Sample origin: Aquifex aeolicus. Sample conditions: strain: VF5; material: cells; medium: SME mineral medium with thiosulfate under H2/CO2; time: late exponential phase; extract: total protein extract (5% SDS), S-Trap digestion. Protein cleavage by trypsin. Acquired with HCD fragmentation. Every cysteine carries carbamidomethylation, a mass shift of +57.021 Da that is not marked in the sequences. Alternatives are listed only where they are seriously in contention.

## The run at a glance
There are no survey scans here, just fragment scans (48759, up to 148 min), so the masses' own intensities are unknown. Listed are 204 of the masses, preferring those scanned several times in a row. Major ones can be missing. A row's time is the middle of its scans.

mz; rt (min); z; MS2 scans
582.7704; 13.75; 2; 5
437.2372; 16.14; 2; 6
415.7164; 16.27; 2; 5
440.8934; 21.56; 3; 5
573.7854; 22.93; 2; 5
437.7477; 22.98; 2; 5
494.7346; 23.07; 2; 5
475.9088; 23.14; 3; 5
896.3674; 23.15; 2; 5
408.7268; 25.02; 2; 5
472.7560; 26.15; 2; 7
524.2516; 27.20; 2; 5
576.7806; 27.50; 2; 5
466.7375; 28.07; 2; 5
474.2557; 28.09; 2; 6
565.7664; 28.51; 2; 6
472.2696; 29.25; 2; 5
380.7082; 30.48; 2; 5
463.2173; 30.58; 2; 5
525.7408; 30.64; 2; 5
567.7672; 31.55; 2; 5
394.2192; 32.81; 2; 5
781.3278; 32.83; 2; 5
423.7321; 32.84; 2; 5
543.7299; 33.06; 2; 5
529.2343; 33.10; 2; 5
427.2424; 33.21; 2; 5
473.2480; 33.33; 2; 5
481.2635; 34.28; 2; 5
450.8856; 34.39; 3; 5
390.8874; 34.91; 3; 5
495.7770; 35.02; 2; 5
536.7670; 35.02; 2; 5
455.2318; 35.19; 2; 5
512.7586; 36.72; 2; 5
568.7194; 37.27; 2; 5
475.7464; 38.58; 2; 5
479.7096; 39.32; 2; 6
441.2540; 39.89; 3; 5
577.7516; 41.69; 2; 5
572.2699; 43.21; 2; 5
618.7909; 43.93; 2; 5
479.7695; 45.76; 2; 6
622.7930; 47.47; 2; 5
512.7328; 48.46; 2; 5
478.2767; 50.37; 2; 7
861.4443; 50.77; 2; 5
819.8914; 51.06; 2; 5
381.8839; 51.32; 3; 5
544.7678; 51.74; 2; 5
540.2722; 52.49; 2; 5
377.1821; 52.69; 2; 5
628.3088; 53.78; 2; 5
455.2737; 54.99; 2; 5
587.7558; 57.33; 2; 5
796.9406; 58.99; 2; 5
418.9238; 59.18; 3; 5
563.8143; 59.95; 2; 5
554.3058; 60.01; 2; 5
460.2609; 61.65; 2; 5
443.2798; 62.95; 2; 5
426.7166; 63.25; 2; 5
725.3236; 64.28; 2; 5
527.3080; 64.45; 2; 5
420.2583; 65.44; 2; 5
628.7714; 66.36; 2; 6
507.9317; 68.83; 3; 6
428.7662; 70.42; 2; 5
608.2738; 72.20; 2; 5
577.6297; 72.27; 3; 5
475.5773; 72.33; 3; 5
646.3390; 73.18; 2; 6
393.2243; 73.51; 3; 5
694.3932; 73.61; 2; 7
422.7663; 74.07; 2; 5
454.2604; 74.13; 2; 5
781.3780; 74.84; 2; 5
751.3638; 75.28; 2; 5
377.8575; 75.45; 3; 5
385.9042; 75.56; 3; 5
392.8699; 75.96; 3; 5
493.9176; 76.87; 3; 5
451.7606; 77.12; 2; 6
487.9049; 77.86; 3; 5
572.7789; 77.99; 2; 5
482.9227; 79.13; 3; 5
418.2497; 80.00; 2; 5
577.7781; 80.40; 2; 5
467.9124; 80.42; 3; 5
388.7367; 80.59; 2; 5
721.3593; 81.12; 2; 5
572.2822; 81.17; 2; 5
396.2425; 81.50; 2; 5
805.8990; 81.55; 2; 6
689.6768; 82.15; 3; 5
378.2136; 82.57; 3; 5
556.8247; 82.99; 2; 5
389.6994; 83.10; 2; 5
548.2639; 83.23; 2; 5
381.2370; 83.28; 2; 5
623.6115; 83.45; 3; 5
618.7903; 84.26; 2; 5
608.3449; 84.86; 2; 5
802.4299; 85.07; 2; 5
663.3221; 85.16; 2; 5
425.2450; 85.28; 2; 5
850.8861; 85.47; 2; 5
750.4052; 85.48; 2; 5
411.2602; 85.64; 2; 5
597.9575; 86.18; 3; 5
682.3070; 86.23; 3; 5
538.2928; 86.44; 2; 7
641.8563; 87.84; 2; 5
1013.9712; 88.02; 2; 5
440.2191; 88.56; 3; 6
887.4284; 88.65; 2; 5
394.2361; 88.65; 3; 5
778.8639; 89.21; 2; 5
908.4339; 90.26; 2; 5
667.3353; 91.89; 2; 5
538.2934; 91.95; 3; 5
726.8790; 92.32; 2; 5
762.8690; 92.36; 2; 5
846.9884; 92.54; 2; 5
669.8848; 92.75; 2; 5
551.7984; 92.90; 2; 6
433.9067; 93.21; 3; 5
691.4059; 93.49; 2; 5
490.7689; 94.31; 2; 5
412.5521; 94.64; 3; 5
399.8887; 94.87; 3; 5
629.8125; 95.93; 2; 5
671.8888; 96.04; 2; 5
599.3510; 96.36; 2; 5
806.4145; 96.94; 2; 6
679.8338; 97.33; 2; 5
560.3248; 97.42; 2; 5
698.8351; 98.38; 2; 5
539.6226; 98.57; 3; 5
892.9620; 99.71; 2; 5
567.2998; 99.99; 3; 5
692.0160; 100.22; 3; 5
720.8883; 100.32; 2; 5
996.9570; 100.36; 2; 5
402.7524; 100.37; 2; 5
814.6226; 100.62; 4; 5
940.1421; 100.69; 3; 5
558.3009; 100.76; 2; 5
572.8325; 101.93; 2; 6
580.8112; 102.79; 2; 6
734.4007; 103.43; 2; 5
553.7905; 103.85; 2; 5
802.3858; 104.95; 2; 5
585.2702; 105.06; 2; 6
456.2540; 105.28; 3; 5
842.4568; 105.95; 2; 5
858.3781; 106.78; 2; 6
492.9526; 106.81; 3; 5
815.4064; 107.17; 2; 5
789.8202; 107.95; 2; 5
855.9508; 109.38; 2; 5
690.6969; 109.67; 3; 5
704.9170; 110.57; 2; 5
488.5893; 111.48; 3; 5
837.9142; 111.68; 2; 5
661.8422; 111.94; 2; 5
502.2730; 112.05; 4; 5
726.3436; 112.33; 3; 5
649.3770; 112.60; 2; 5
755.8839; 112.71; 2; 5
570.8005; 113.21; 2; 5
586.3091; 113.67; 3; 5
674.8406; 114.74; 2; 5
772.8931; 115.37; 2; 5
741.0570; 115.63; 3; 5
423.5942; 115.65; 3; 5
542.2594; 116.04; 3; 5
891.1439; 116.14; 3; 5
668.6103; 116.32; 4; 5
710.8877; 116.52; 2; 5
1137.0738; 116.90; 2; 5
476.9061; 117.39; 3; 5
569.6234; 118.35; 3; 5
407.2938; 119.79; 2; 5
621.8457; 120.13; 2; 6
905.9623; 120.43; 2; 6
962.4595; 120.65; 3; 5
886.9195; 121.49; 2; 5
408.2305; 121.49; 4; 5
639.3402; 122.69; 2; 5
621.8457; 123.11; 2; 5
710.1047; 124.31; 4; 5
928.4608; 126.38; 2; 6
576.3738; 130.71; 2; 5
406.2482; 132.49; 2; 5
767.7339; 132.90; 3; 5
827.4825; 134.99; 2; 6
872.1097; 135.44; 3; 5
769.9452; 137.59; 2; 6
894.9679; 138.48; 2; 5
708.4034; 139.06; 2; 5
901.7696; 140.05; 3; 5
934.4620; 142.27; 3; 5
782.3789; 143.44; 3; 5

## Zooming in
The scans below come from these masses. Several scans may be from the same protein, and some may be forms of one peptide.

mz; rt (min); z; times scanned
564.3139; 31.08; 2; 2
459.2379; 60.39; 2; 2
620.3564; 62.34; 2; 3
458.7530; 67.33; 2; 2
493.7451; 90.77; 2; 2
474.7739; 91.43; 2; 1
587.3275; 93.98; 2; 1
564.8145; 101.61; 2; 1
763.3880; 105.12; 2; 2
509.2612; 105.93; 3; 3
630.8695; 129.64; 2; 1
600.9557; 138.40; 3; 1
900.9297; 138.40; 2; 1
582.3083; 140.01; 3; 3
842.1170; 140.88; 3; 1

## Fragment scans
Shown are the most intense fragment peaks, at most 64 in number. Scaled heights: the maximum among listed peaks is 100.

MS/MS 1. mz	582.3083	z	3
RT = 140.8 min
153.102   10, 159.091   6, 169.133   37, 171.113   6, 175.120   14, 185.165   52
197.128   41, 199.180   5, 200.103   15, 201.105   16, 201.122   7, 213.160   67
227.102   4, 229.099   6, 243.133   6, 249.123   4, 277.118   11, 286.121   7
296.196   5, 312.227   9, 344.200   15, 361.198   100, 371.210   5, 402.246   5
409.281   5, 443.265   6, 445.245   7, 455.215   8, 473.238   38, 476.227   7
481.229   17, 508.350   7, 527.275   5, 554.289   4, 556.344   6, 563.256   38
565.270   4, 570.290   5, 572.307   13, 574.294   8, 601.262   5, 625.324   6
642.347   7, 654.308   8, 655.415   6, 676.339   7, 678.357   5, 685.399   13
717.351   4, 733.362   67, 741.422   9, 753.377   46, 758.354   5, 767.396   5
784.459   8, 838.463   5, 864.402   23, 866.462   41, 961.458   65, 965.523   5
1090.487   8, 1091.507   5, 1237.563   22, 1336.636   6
Match: VLVPVFEPMGISDWR
Confidence: high
Ions assigned: W immonium at 159.09, int(VP-CO) at 169.13, int(GI) at 171.11, y1 at 175.12, a2 at 185.17, int(VP) at 197.13, int(PM-CO) at 201.11, int(IS) at 201.12, b2 at 213.16, int(EP) at 227.10, int(PM) at 229.10, int(FE-CO) at 249.12, int(FE) at 277.12, int(PMG) at 286.12, int(VPV) at 296.20, b3 at 312.23, y2 at 361.20, b4 at 409.28, int(VPVF) at 443.27, int(PVFE) at 473.24, y3 at 476.23, y8++ at 481.23, b5 at 508.35, y4 at 563.26, int(PVFEP) at 570.29, int(PMGISD) at 601.26, b6 at 655.42, y5 at 676.34, y12++ at 717.35, y6 at 733.36, b7 at 784.46, y7 at 864.40, y8 at 961.46, y9 at 1090.49, y10 at 1237.56, y11 at 1336.64

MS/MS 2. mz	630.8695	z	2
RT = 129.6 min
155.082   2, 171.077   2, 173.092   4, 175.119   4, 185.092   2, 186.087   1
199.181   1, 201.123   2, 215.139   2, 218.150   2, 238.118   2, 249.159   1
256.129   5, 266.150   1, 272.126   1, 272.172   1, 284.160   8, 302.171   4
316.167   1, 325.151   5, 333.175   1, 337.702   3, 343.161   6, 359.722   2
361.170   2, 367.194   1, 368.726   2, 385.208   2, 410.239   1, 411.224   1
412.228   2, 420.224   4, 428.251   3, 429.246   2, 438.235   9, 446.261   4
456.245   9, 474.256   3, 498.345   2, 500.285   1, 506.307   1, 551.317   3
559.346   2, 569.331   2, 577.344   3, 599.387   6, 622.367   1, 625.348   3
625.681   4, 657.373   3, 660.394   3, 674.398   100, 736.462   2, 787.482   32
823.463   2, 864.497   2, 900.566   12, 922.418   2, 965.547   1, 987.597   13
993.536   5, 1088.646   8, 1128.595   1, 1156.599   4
Match: ATTSLIPAFLAR
Confidence: high
Ions assigned: b2-H2O at 155.08, b2 at 173.09, y1 at 175.12, int(SL) at 201.12, b3-H2O at 256.13, int(TSL-H2O) at 284.16, int(TSL) at 302.17, int(PAF) at 316.17, a4 at 333.18, y6++ at 337.70, b4-H2O at 343.16, b4 at 361.17, int(IPAF) at 429.25, a5 at 446.26, b5-H2O at 456.25, b5 at 474.26, int(PAFLA) at 500.29, y4 at 506.31, b6-H2O at 569.33, y5 at 577.34, y6-NH3 at 657.37, y6 at 674.40, y7 at 787.48, y8 at 900.57, y9 at 987.60, y10 at 1088.65

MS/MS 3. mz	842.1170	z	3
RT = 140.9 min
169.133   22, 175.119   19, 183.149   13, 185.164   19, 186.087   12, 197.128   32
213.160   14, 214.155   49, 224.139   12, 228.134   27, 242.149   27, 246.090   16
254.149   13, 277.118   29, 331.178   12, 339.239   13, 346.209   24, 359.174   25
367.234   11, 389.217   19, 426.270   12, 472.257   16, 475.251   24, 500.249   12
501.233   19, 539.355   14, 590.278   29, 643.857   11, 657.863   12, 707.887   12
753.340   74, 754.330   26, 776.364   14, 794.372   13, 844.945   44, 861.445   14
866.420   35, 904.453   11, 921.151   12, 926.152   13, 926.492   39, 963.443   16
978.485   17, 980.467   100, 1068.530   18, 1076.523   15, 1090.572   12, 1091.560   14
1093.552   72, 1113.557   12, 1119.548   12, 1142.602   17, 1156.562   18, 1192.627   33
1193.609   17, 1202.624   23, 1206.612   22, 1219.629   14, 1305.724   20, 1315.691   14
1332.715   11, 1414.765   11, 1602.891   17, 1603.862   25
Match: QLFEFEKPTVLVLNLYDEAQK
Confidence: high
Ions assigned: int(VL-CO) at 185.16, int(VL) at 213.16, a2 at 214.16, b2-H2O at 224.14, int(LN) at 228.13, b2 at 242.15, int(FE) at 277.12, y3 at 346.21, b3 at 389.22, int(KPTV) at 426.27, y4 at 475.25, b4-H2O at 500.25, b4-NH3 at 501.23, y5 at 590.28, b11-H2O++ at 657.86, b12-NH3++ at 707.89, y6 at 753.34, b6-H2O at 776.36, b6 at 794.37, y7 at 866.42, b7-H2O at 904.45, y8-NH3 at 963.44, y8 at 980.47, y9-NH3 at 1076.52, y9 at 1093.55, y10 at 1192.63, b10 at 1219.63, b11-NH3 at 1315.69, b11 at 1332.72, b12-NH3 at 1414.77

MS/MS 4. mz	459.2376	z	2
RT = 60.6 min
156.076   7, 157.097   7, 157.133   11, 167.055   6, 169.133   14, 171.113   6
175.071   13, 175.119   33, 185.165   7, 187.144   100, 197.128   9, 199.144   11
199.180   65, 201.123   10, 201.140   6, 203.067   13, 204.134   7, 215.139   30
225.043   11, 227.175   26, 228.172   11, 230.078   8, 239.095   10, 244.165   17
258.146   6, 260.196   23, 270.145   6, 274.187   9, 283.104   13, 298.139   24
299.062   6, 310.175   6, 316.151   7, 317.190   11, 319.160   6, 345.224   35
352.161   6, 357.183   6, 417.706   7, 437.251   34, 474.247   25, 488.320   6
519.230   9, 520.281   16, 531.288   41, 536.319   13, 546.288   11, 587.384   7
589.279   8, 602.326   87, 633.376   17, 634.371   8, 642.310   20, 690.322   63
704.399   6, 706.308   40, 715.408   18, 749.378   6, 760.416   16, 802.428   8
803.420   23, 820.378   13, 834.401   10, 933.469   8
Match: DSLAADIGR
Confidence: high
Ions assigned: a2 at 175.07, y1 at 175.12, b2 at 203.07, b3-H2O at 298.14, b3 at 316.15, y3 at 345.22, y5 at 531.29, y6 at 602.33, y7 at 715.41

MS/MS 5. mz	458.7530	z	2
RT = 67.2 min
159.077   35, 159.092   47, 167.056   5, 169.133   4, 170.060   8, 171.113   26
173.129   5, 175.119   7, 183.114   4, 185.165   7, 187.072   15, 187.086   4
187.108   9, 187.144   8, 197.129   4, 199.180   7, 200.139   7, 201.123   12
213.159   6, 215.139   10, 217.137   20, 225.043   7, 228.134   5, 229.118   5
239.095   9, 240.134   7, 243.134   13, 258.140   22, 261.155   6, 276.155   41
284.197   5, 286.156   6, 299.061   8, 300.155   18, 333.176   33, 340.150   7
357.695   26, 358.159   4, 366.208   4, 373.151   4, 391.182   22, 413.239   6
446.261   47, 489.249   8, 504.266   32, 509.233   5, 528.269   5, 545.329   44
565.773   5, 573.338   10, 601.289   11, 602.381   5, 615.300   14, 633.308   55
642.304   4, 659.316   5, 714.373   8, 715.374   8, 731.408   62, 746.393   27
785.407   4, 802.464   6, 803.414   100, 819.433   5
Match: LGIEIDEK
Confidence: high
Ions assigned: b2 at 171.11, y2 at 276.16, b3 at 284.20, int(GIE) at 300.16, int(EID-H2O) at 340.15, int(EID) at 358.16, y3 at 391.18, b4 at 413.24, y4 at 504.27, y5-H2O at 615.30, y5 at 633.31, y6 at 746.39, y7-H2O at 785.41, y7 at 803.41

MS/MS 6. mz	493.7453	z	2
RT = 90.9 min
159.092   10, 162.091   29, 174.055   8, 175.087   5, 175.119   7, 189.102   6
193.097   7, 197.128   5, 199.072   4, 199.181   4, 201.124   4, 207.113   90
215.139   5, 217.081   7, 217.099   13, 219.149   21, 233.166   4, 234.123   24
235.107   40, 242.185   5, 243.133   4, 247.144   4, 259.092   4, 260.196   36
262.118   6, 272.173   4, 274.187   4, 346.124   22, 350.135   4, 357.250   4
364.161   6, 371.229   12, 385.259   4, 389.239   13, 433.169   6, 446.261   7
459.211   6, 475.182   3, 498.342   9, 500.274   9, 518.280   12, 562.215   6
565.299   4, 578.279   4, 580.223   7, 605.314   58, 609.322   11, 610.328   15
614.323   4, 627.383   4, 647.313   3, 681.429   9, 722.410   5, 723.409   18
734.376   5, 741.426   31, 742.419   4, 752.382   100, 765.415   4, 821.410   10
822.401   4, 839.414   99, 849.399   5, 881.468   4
Match: FSFSEELK
Confidence: high
Ions assigned: int(SE-H2O) at 199.07, a2 at 207.11, int(EL-CO) at 215.14, int(SE) at 217.08, b2-H2O at 217.10, b2 at 235.11, y2-H2O at 242.19, int(EL) at 243.13, int(EE) at 259.09, y2 at 260.20, int(SEE) at 346.12, b3-H2O at 364.16, y3-H2O at 371.23, y3 at 389.24, int(SEEL) at 459.21, y4-H2O at 500.27, y4 at 518.28, y5 at 605.31, y6-H2O at 734.38, y6 at 752.38, y7-H2O at 821.41, y7 at 839.41

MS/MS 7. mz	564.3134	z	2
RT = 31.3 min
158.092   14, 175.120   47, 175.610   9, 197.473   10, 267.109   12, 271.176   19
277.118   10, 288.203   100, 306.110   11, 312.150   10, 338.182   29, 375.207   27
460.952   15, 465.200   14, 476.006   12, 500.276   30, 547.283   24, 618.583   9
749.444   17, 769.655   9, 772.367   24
Match: HELIEFALR
Confidence: very low
Ions assigned: y1-NH3 at 158.09, y1 at 175.12, b2 at 267.11, y2-NH3 at 271.18, int(EF) at 277.12, y2 at 288.20

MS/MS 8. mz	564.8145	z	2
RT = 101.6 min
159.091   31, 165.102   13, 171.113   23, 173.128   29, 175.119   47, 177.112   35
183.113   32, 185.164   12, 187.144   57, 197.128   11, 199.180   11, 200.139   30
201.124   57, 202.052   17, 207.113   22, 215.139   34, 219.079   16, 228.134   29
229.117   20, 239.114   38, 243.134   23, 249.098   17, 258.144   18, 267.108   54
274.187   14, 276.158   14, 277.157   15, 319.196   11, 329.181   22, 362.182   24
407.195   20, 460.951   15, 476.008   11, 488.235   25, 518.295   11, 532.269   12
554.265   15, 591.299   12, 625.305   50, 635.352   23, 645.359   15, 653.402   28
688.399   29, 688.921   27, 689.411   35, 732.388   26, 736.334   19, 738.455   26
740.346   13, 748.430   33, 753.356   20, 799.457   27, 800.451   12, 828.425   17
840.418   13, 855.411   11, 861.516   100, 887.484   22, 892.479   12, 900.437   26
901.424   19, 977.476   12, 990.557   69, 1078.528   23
Match: HELIEFALR isolated at M+1
Confidence: high
Ions assigned: y1 at 175.12, a2 at 239.11, b2-H2O at 249.10, b2 at 267.11, b3-H2O at 362.18, y5 at 635.35, y6 at 748.43, b7 at 840.42, y7 at 861.52, y8 at 990.56

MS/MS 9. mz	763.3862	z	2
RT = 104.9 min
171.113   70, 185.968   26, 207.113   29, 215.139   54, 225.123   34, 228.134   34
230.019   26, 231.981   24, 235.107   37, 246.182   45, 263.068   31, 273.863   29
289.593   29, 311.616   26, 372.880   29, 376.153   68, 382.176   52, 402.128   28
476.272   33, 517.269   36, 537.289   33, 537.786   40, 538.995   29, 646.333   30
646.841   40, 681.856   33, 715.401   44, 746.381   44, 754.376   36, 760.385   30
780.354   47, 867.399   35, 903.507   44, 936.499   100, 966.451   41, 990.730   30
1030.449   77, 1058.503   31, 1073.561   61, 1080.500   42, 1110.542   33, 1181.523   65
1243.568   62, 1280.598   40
Match: YAFAHGIYEEVVK
Confidence: high
Ions assigned: a2 at 207.11, b2 at 235.11, y2 at 246.18, b3 at 382.18, y9++ at 537.29, y9++ isotope at 537.79, y11++ at 646.33, y12++ at 681.86, p-H2O++ at 754.38, b7 at 760.39, y8 at 936.50, y9 at 1073.56, b10 at 1181.52, b11 at 1280.60

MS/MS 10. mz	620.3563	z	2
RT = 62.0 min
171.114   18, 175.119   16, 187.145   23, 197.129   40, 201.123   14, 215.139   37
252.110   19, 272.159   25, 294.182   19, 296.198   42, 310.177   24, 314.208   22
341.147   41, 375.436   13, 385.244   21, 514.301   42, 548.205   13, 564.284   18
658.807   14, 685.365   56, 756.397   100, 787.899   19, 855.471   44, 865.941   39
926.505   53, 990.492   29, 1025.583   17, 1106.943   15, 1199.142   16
Match: ITVAVAGNPNVGK
Confidence: high
Ions assigned: int(VA) at 171.11, a2 at 187.15, b2-H2O at 197.13, int(TV) at 201.12, b2 at 215.14, int(TVA) at 272.16, b3-H2O at 296.20, b3 at 314.21, b4 at 385.24, y5 at 514.30, y7 at 685.37, y8 at 756.40, y9 at 855.47, y10 at 926.51, y11 at 1025.58

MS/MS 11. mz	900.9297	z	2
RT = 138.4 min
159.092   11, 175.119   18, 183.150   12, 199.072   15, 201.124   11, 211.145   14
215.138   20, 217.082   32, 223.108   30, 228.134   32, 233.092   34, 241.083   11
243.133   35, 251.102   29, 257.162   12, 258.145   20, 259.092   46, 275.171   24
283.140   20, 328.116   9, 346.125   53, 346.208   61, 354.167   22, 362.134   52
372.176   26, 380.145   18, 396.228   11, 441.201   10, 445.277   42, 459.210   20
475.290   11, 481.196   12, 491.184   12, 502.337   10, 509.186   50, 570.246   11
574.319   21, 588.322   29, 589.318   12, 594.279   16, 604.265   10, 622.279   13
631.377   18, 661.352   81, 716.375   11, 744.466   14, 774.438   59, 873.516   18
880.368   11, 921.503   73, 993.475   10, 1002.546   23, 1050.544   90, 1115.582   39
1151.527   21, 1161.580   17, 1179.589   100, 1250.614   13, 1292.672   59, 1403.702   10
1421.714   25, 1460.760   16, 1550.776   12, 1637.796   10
Match: YSEELEEFLSEVAQK
Confidence: high
Ions assigned: int(SE-H2O) at 199.07, int(LS) at 201.12, int(EL-CO) at 215.14, int(SE) at 217.08, a2 at 223.11, b2-H2O at 233.09, int(EE-H2O) at 241.08, int(EL) at 243.13, b2 at 251.10, y2-H2O at 257.16, y2-NH3 at 258.15, int(EE) at 259.09, y2 at 275.17, int(SEE-H2O) at 328.12, int(SEE) at 346.13, y3 at 346.21, int(EEL-H2O) at 354.17, b3-H2O at 362.13, int(EEL) at 372.18, b3 at 380.15, y4 at 445.28, int(SEEL) at 459.21, a4 at 481.20, b4 at 509.19, y5 at 574.32, b5-H2O at 604.27, y6 at 661.35, y7 at 774.44, y8 at 921.50, y9 at 1050.54, y10-H2O at 1161.58, y10 at 1179.59, y11 at 1292.67, y12-H2O at 1403.70, y12 at 1421.71, y14 at 1637.80

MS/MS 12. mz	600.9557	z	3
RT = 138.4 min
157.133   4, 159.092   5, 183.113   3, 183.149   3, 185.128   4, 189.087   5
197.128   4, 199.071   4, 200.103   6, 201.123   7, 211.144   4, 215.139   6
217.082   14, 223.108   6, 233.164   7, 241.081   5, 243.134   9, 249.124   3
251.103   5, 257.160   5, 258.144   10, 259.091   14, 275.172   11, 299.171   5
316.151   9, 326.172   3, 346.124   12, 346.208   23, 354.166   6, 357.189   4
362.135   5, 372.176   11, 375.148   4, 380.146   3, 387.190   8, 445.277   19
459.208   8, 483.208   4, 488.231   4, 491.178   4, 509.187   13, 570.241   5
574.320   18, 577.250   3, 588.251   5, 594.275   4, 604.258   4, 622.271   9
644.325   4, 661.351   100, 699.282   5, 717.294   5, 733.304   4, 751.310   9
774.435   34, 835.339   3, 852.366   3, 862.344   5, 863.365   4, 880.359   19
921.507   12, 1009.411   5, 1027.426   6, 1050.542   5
Same neutral mass as scan 11, at another charge and at about the same time. The peaks in common include scan 11's y2, y3, y4, y5, y6, y7, y8 and y9.
Match: YSEELEEFLSEVAQK
Confidence: high
Ions assigned: int(LS-H2O) at 183.11, int(SE-CO) at 189.09, int(SE-H2O) at 199.07, int(AQ) at 200.10, int(LS) at 201.12, int(EL-CO) at 215.14, int(SE) at 217.08, a2 at 223.11, int(EE-H2O) at 241.08, int(EL) at 243.13, b2 at 251.10, y2-H2O at 257.16, y2-NH3 at 258.14, int(EE) at 259.09, y2 at 275.17, int(VAQ) at 299.17, int(SEV) at 316.15, int(SEE) at 346.12, y3 at 346.21, int(EEL-H2O) at 354.17, b3-H2O at 362.14, int(EEL) at 372.18, b3 at 380.15, int(SEVA) at 387.19, y4 at 445.28, int(SEEL) at 459.21, b4-H2O at 491.18, b4 at 509.19, y5 at 574.32, a5 at 594.28, b5-H2O at 604.26, b5 at 622.27, y6-NH3 at 644.33, y6 at 661.35, b6-H2O at 733.30, b6 at 751.31, y7 at 774.44, a7 at 852.37, b7-H2O at 862.34, b7 at 880.36, y8 at 921.51, b8-H2O at 1009.41, b8 at 1027.43, y9 at 1050.54

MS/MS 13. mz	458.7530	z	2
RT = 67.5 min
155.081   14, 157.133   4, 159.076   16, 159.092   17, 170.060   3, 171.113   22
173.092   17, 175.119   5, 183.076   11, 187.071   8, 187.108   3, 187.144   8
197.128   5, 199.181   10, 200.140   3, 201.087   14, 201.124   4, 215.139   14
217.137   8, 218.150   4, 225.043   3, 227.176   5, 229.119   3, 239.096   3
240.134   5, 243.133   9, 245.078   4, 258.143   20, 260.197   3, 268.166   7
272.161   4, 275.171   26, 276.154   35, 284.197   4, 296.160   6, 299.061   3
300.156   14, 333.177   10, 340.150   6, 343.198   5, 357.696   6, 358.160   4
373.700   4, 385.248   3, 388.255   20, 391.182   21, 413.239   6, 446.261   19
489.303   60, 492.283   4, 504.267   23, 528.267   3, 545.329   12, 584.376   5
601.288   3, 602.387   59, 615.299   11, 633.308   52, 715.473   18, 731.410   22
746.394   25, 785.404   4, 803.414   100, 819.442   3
The same precursor as scan 5 and at about the same time. The peaks in common include that scan's b3, b4, y2, y3, y4, y5, y6 and y7.
Match: LGIEIDEK
Confidence: high
Ions assigned: b2 at 171.11, y2-H2O at 258.14, y2 at 276.15, b3 at 284.20, int(GIE) at 300.16, int(EID-H2O) at 340.15, int(EID) at 358.16, y6++ at 373.70, y3 at 391.18, b4 at 413.24, y4 at 504.27, y5-H2O at 615.30, y5 at 633.31, y6 at 746.39, y7-H2O at 785.40, y7 at 803.41
Probably co-isolated: EAILTIGAK (2+, m/z 458.28): b2 at 201.09, y2 at 218.15, y3 at 275.17, y4 at 388.26, y5 at 489.30, y6 at 602.39, y7 at 715.47

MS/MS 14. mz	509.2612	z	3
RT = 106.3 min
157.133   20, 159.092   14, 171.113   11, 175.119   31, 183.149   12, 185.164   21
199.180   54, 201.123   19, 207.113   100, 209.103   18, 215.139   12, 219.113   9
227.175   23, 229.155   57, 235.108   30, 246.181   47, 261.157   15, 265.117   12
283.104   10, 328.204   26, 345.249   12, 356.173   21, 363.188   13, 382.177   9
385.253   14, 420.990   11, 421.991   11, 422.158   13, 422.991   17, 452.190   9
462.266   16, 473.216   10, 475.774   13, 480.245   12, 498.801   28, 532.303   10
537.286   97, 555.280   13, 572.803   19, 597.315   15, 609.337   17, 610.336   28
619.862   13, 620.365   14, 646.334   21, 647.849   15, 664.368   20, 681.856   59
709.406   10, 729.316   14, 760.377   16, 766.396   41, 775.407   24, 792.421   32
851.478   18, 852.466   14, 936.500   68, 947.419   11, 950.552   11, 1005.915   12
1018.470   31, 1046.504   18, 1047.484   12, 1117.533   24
The same neutral mass as scan 9, at another charge. Recurring here: that scan's b2, b3, b7, y2, y8, y9++, y11++ and y12++.
Match: YAFAHGIYEEVVK
Confidence: high
Ions assigned: a2 at 207.11, y2-NH3 at 229.16, b2 at 235.11, y2 at 246.18, y3 at 345.25, int(FAH) at 356.17, b3 at 382.18, int(YEE) at 422.16, y9++ at 537.29, y10++ at 572.80, y11++ at 646.33, y12++ at 681.86, b7 at 760.38, y6 at 766.40, y8 at 936.50

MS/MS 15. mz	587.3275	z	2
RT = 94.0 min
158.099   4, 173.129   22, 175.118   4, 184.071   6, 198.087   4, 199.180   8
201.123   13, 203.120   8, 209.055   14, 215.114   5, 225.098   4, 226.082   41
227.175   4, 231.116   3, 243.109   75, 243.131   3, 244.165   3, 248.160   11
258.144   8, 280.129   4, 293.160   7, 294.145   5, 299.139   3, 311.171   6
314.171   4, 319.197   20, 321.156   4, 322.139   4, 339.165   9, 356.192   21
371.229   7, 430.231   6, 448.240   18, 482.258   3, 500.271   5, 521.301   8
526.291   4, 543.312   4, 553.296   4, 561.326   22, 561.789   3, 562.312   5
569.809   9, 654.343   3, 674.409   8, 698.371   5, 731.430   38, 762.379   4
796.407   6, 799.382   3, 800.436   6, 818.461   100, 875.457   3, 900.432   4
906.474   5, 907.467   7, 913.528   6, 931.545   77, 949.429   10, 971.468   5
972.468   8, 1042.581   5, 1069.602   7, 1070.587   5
Match: NQLSGLLEATK
Confidence: high
Ions assigned: int(LS-CO) at 173.13, int(LL-CO) at 199.18, int(LS) at 201.12, a2 at 215.11, b2-H2O at 225.10, b2-NH3 at 226.08, int(LL) at 227.18, b2 at 243.11, int(LE) at 243.13, y2 at 248.16, int(LSG) at 258.14, int(LEA) at 314.17, y3 at 319.20, b3-NH3 at 339.17, b3 at 356.19, int(LSGL) at 371.23, y4-H2O at 430.23, y4 at 448.24, y10-H2O++ at 521.30, y5-H2O at 543.31, y5 at 561.33, y6 at 674.41, y7 at 731.43, y8 at 818.46, y9-H2O at 913.53, y9 at 931.55, y10-NH3 at 1042.58

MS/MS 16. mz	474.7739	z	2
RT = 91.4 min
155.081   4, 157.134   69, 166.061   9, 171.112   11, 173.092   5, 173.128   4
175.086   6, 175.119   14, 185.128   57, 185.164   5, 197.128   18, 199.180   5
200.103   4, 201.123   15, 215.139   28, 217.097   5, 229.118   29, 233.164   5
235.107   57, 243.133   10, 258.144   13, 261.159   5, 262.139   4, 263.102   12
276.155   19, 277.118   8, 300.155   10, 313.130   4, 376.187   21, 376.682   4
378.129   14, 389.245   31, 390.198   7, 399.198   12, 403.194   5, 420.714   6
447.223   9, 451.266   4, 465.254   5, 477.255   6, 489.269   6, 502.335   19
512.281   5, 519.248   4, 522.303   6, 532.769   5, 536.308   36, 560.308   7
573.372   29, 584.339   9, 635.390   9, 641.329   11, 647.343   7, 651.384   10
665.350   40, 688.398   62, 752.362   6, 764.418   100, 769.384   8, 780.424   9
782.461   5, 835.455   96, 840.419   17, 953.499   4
Match: IAVEFLEK
Confidence: high
Ions assigned: a2 at 157.13, int(AV) at 171.11, b2 at 185.13, int(VE-CO) at 201.12, int(LE-CO) at 215.14, int(VE) at 229.12, int(FL-CO) at 233.16, int(LE) at 243.13, y2-H2O at 258.14, int(FL) at 261.16, y2 at 276.16, int(EF) at 277.12, int(AVE) at 300.16, int(VEF) at 376.19, int(AVEF) at 447.22, int(VEFL) at 489.27, int(EFLE) at 519.25, y4 at 536.31, b5 at 560.31, y5-H2O at 647.34, y5 at 665.35, y6 at 764.42, y7 at 835.46
Probably co-isolated: DFDAIITR (2+, m/z 475.75): y1 at 175.12, b2 at 263.10, b3 at 378.13, y4 at 502.34, y5 at 573.37, y6 at 688.40

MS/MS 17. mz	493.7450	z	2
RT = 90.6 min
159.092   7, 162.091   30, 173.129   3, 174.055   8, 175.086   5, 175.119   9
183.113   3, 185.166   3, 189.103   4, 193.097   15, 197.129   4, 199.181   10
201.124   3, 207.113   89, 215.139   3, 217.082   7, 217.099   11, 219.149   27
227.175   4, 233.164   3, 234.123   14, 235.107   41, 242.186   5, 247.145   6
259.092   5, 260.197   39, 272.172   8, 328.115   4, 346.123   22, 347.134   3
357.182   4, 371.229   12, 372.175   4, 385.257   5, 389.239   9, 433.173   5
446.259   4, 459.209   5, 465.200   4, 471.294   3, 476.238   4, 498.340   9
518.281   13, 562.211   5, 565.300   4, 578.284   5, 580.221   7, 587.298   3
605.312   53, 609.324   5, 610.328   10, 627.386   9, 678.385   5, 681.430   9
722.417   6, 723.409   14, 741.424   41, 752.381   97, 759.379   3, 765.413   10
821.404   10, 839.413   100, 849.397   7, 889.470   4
Same precursor as scan 6 and at about the same time. Recurring here: that scan's b2, y2, y3, y4, y5, y6 and y7.
Match: FSFSEELK
Confidence: high
Ions assigned: a2 at 207.11, int(SE) at 217.08, b2-H2O at 217.10, b2 at 235.11, y2-H2O at 242.19, int(EE) at 259.09, y2 at 260.20, int(SEE-H2O) at 328.12, int(SEE) at 346.12, y3-H2O at 371.23, int(EEL) at 372.18, y3 at 389.24, int(SEEL) at 459.21, y4 at 518.28, y5-H2O at 587.30, y5 at 605.31, y6 at 752.38, y7-H2O at 821.40, y7 at 839.41

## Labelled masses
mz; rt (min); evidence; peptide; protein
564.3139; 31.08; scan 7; HELIEFALR (only a guess); feoB, if the peptide is right
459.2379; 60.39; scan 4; DSLAADIGR; feoB
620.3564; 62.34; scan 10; ITVAVAGNPNVGK; feoB
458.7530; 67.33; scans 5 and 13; LGIEIDEK; feoB
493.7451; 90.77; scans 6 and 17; FSFSEELK; feoB
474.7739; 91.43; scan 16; IAVEFLEK; feoB
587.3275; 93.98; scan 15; NQLSGLLEATK; feoB
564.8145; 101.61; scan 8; HELIEFALR isolated at M+1; feoB
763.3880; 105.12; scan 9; YAFAHGIYEEVVK; feoB
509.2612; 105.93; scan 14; YAFAHGIYEEVVK; feoB
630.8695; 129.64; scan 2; ATTSLIPAFLAR; feoB
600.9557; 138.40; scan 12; YSEELEEFLSEVAQK; feoB
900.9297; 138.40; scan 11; YSEELEEFLSEVAQK; feoB
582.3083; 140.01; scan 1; VLVPVFEPMGISDWR; feoB
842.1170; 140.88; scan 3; QLFEFEKPTVLVLNLYDEAQK; feoB

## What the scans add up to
- Scans 1, 2, 3, 4, 5, 6, 8, 9, 10, 11, 12, 13, 14, 15, 16 and 17: 12 peptides of Ferrous iron transport protein B (feoB, O67296). These scans cover residues 4-16, 72-79, 103-131, 173-187, 199-207, 232-244, 524-559 and 582-600 of its 689 residues. Scan 7 may belong here too.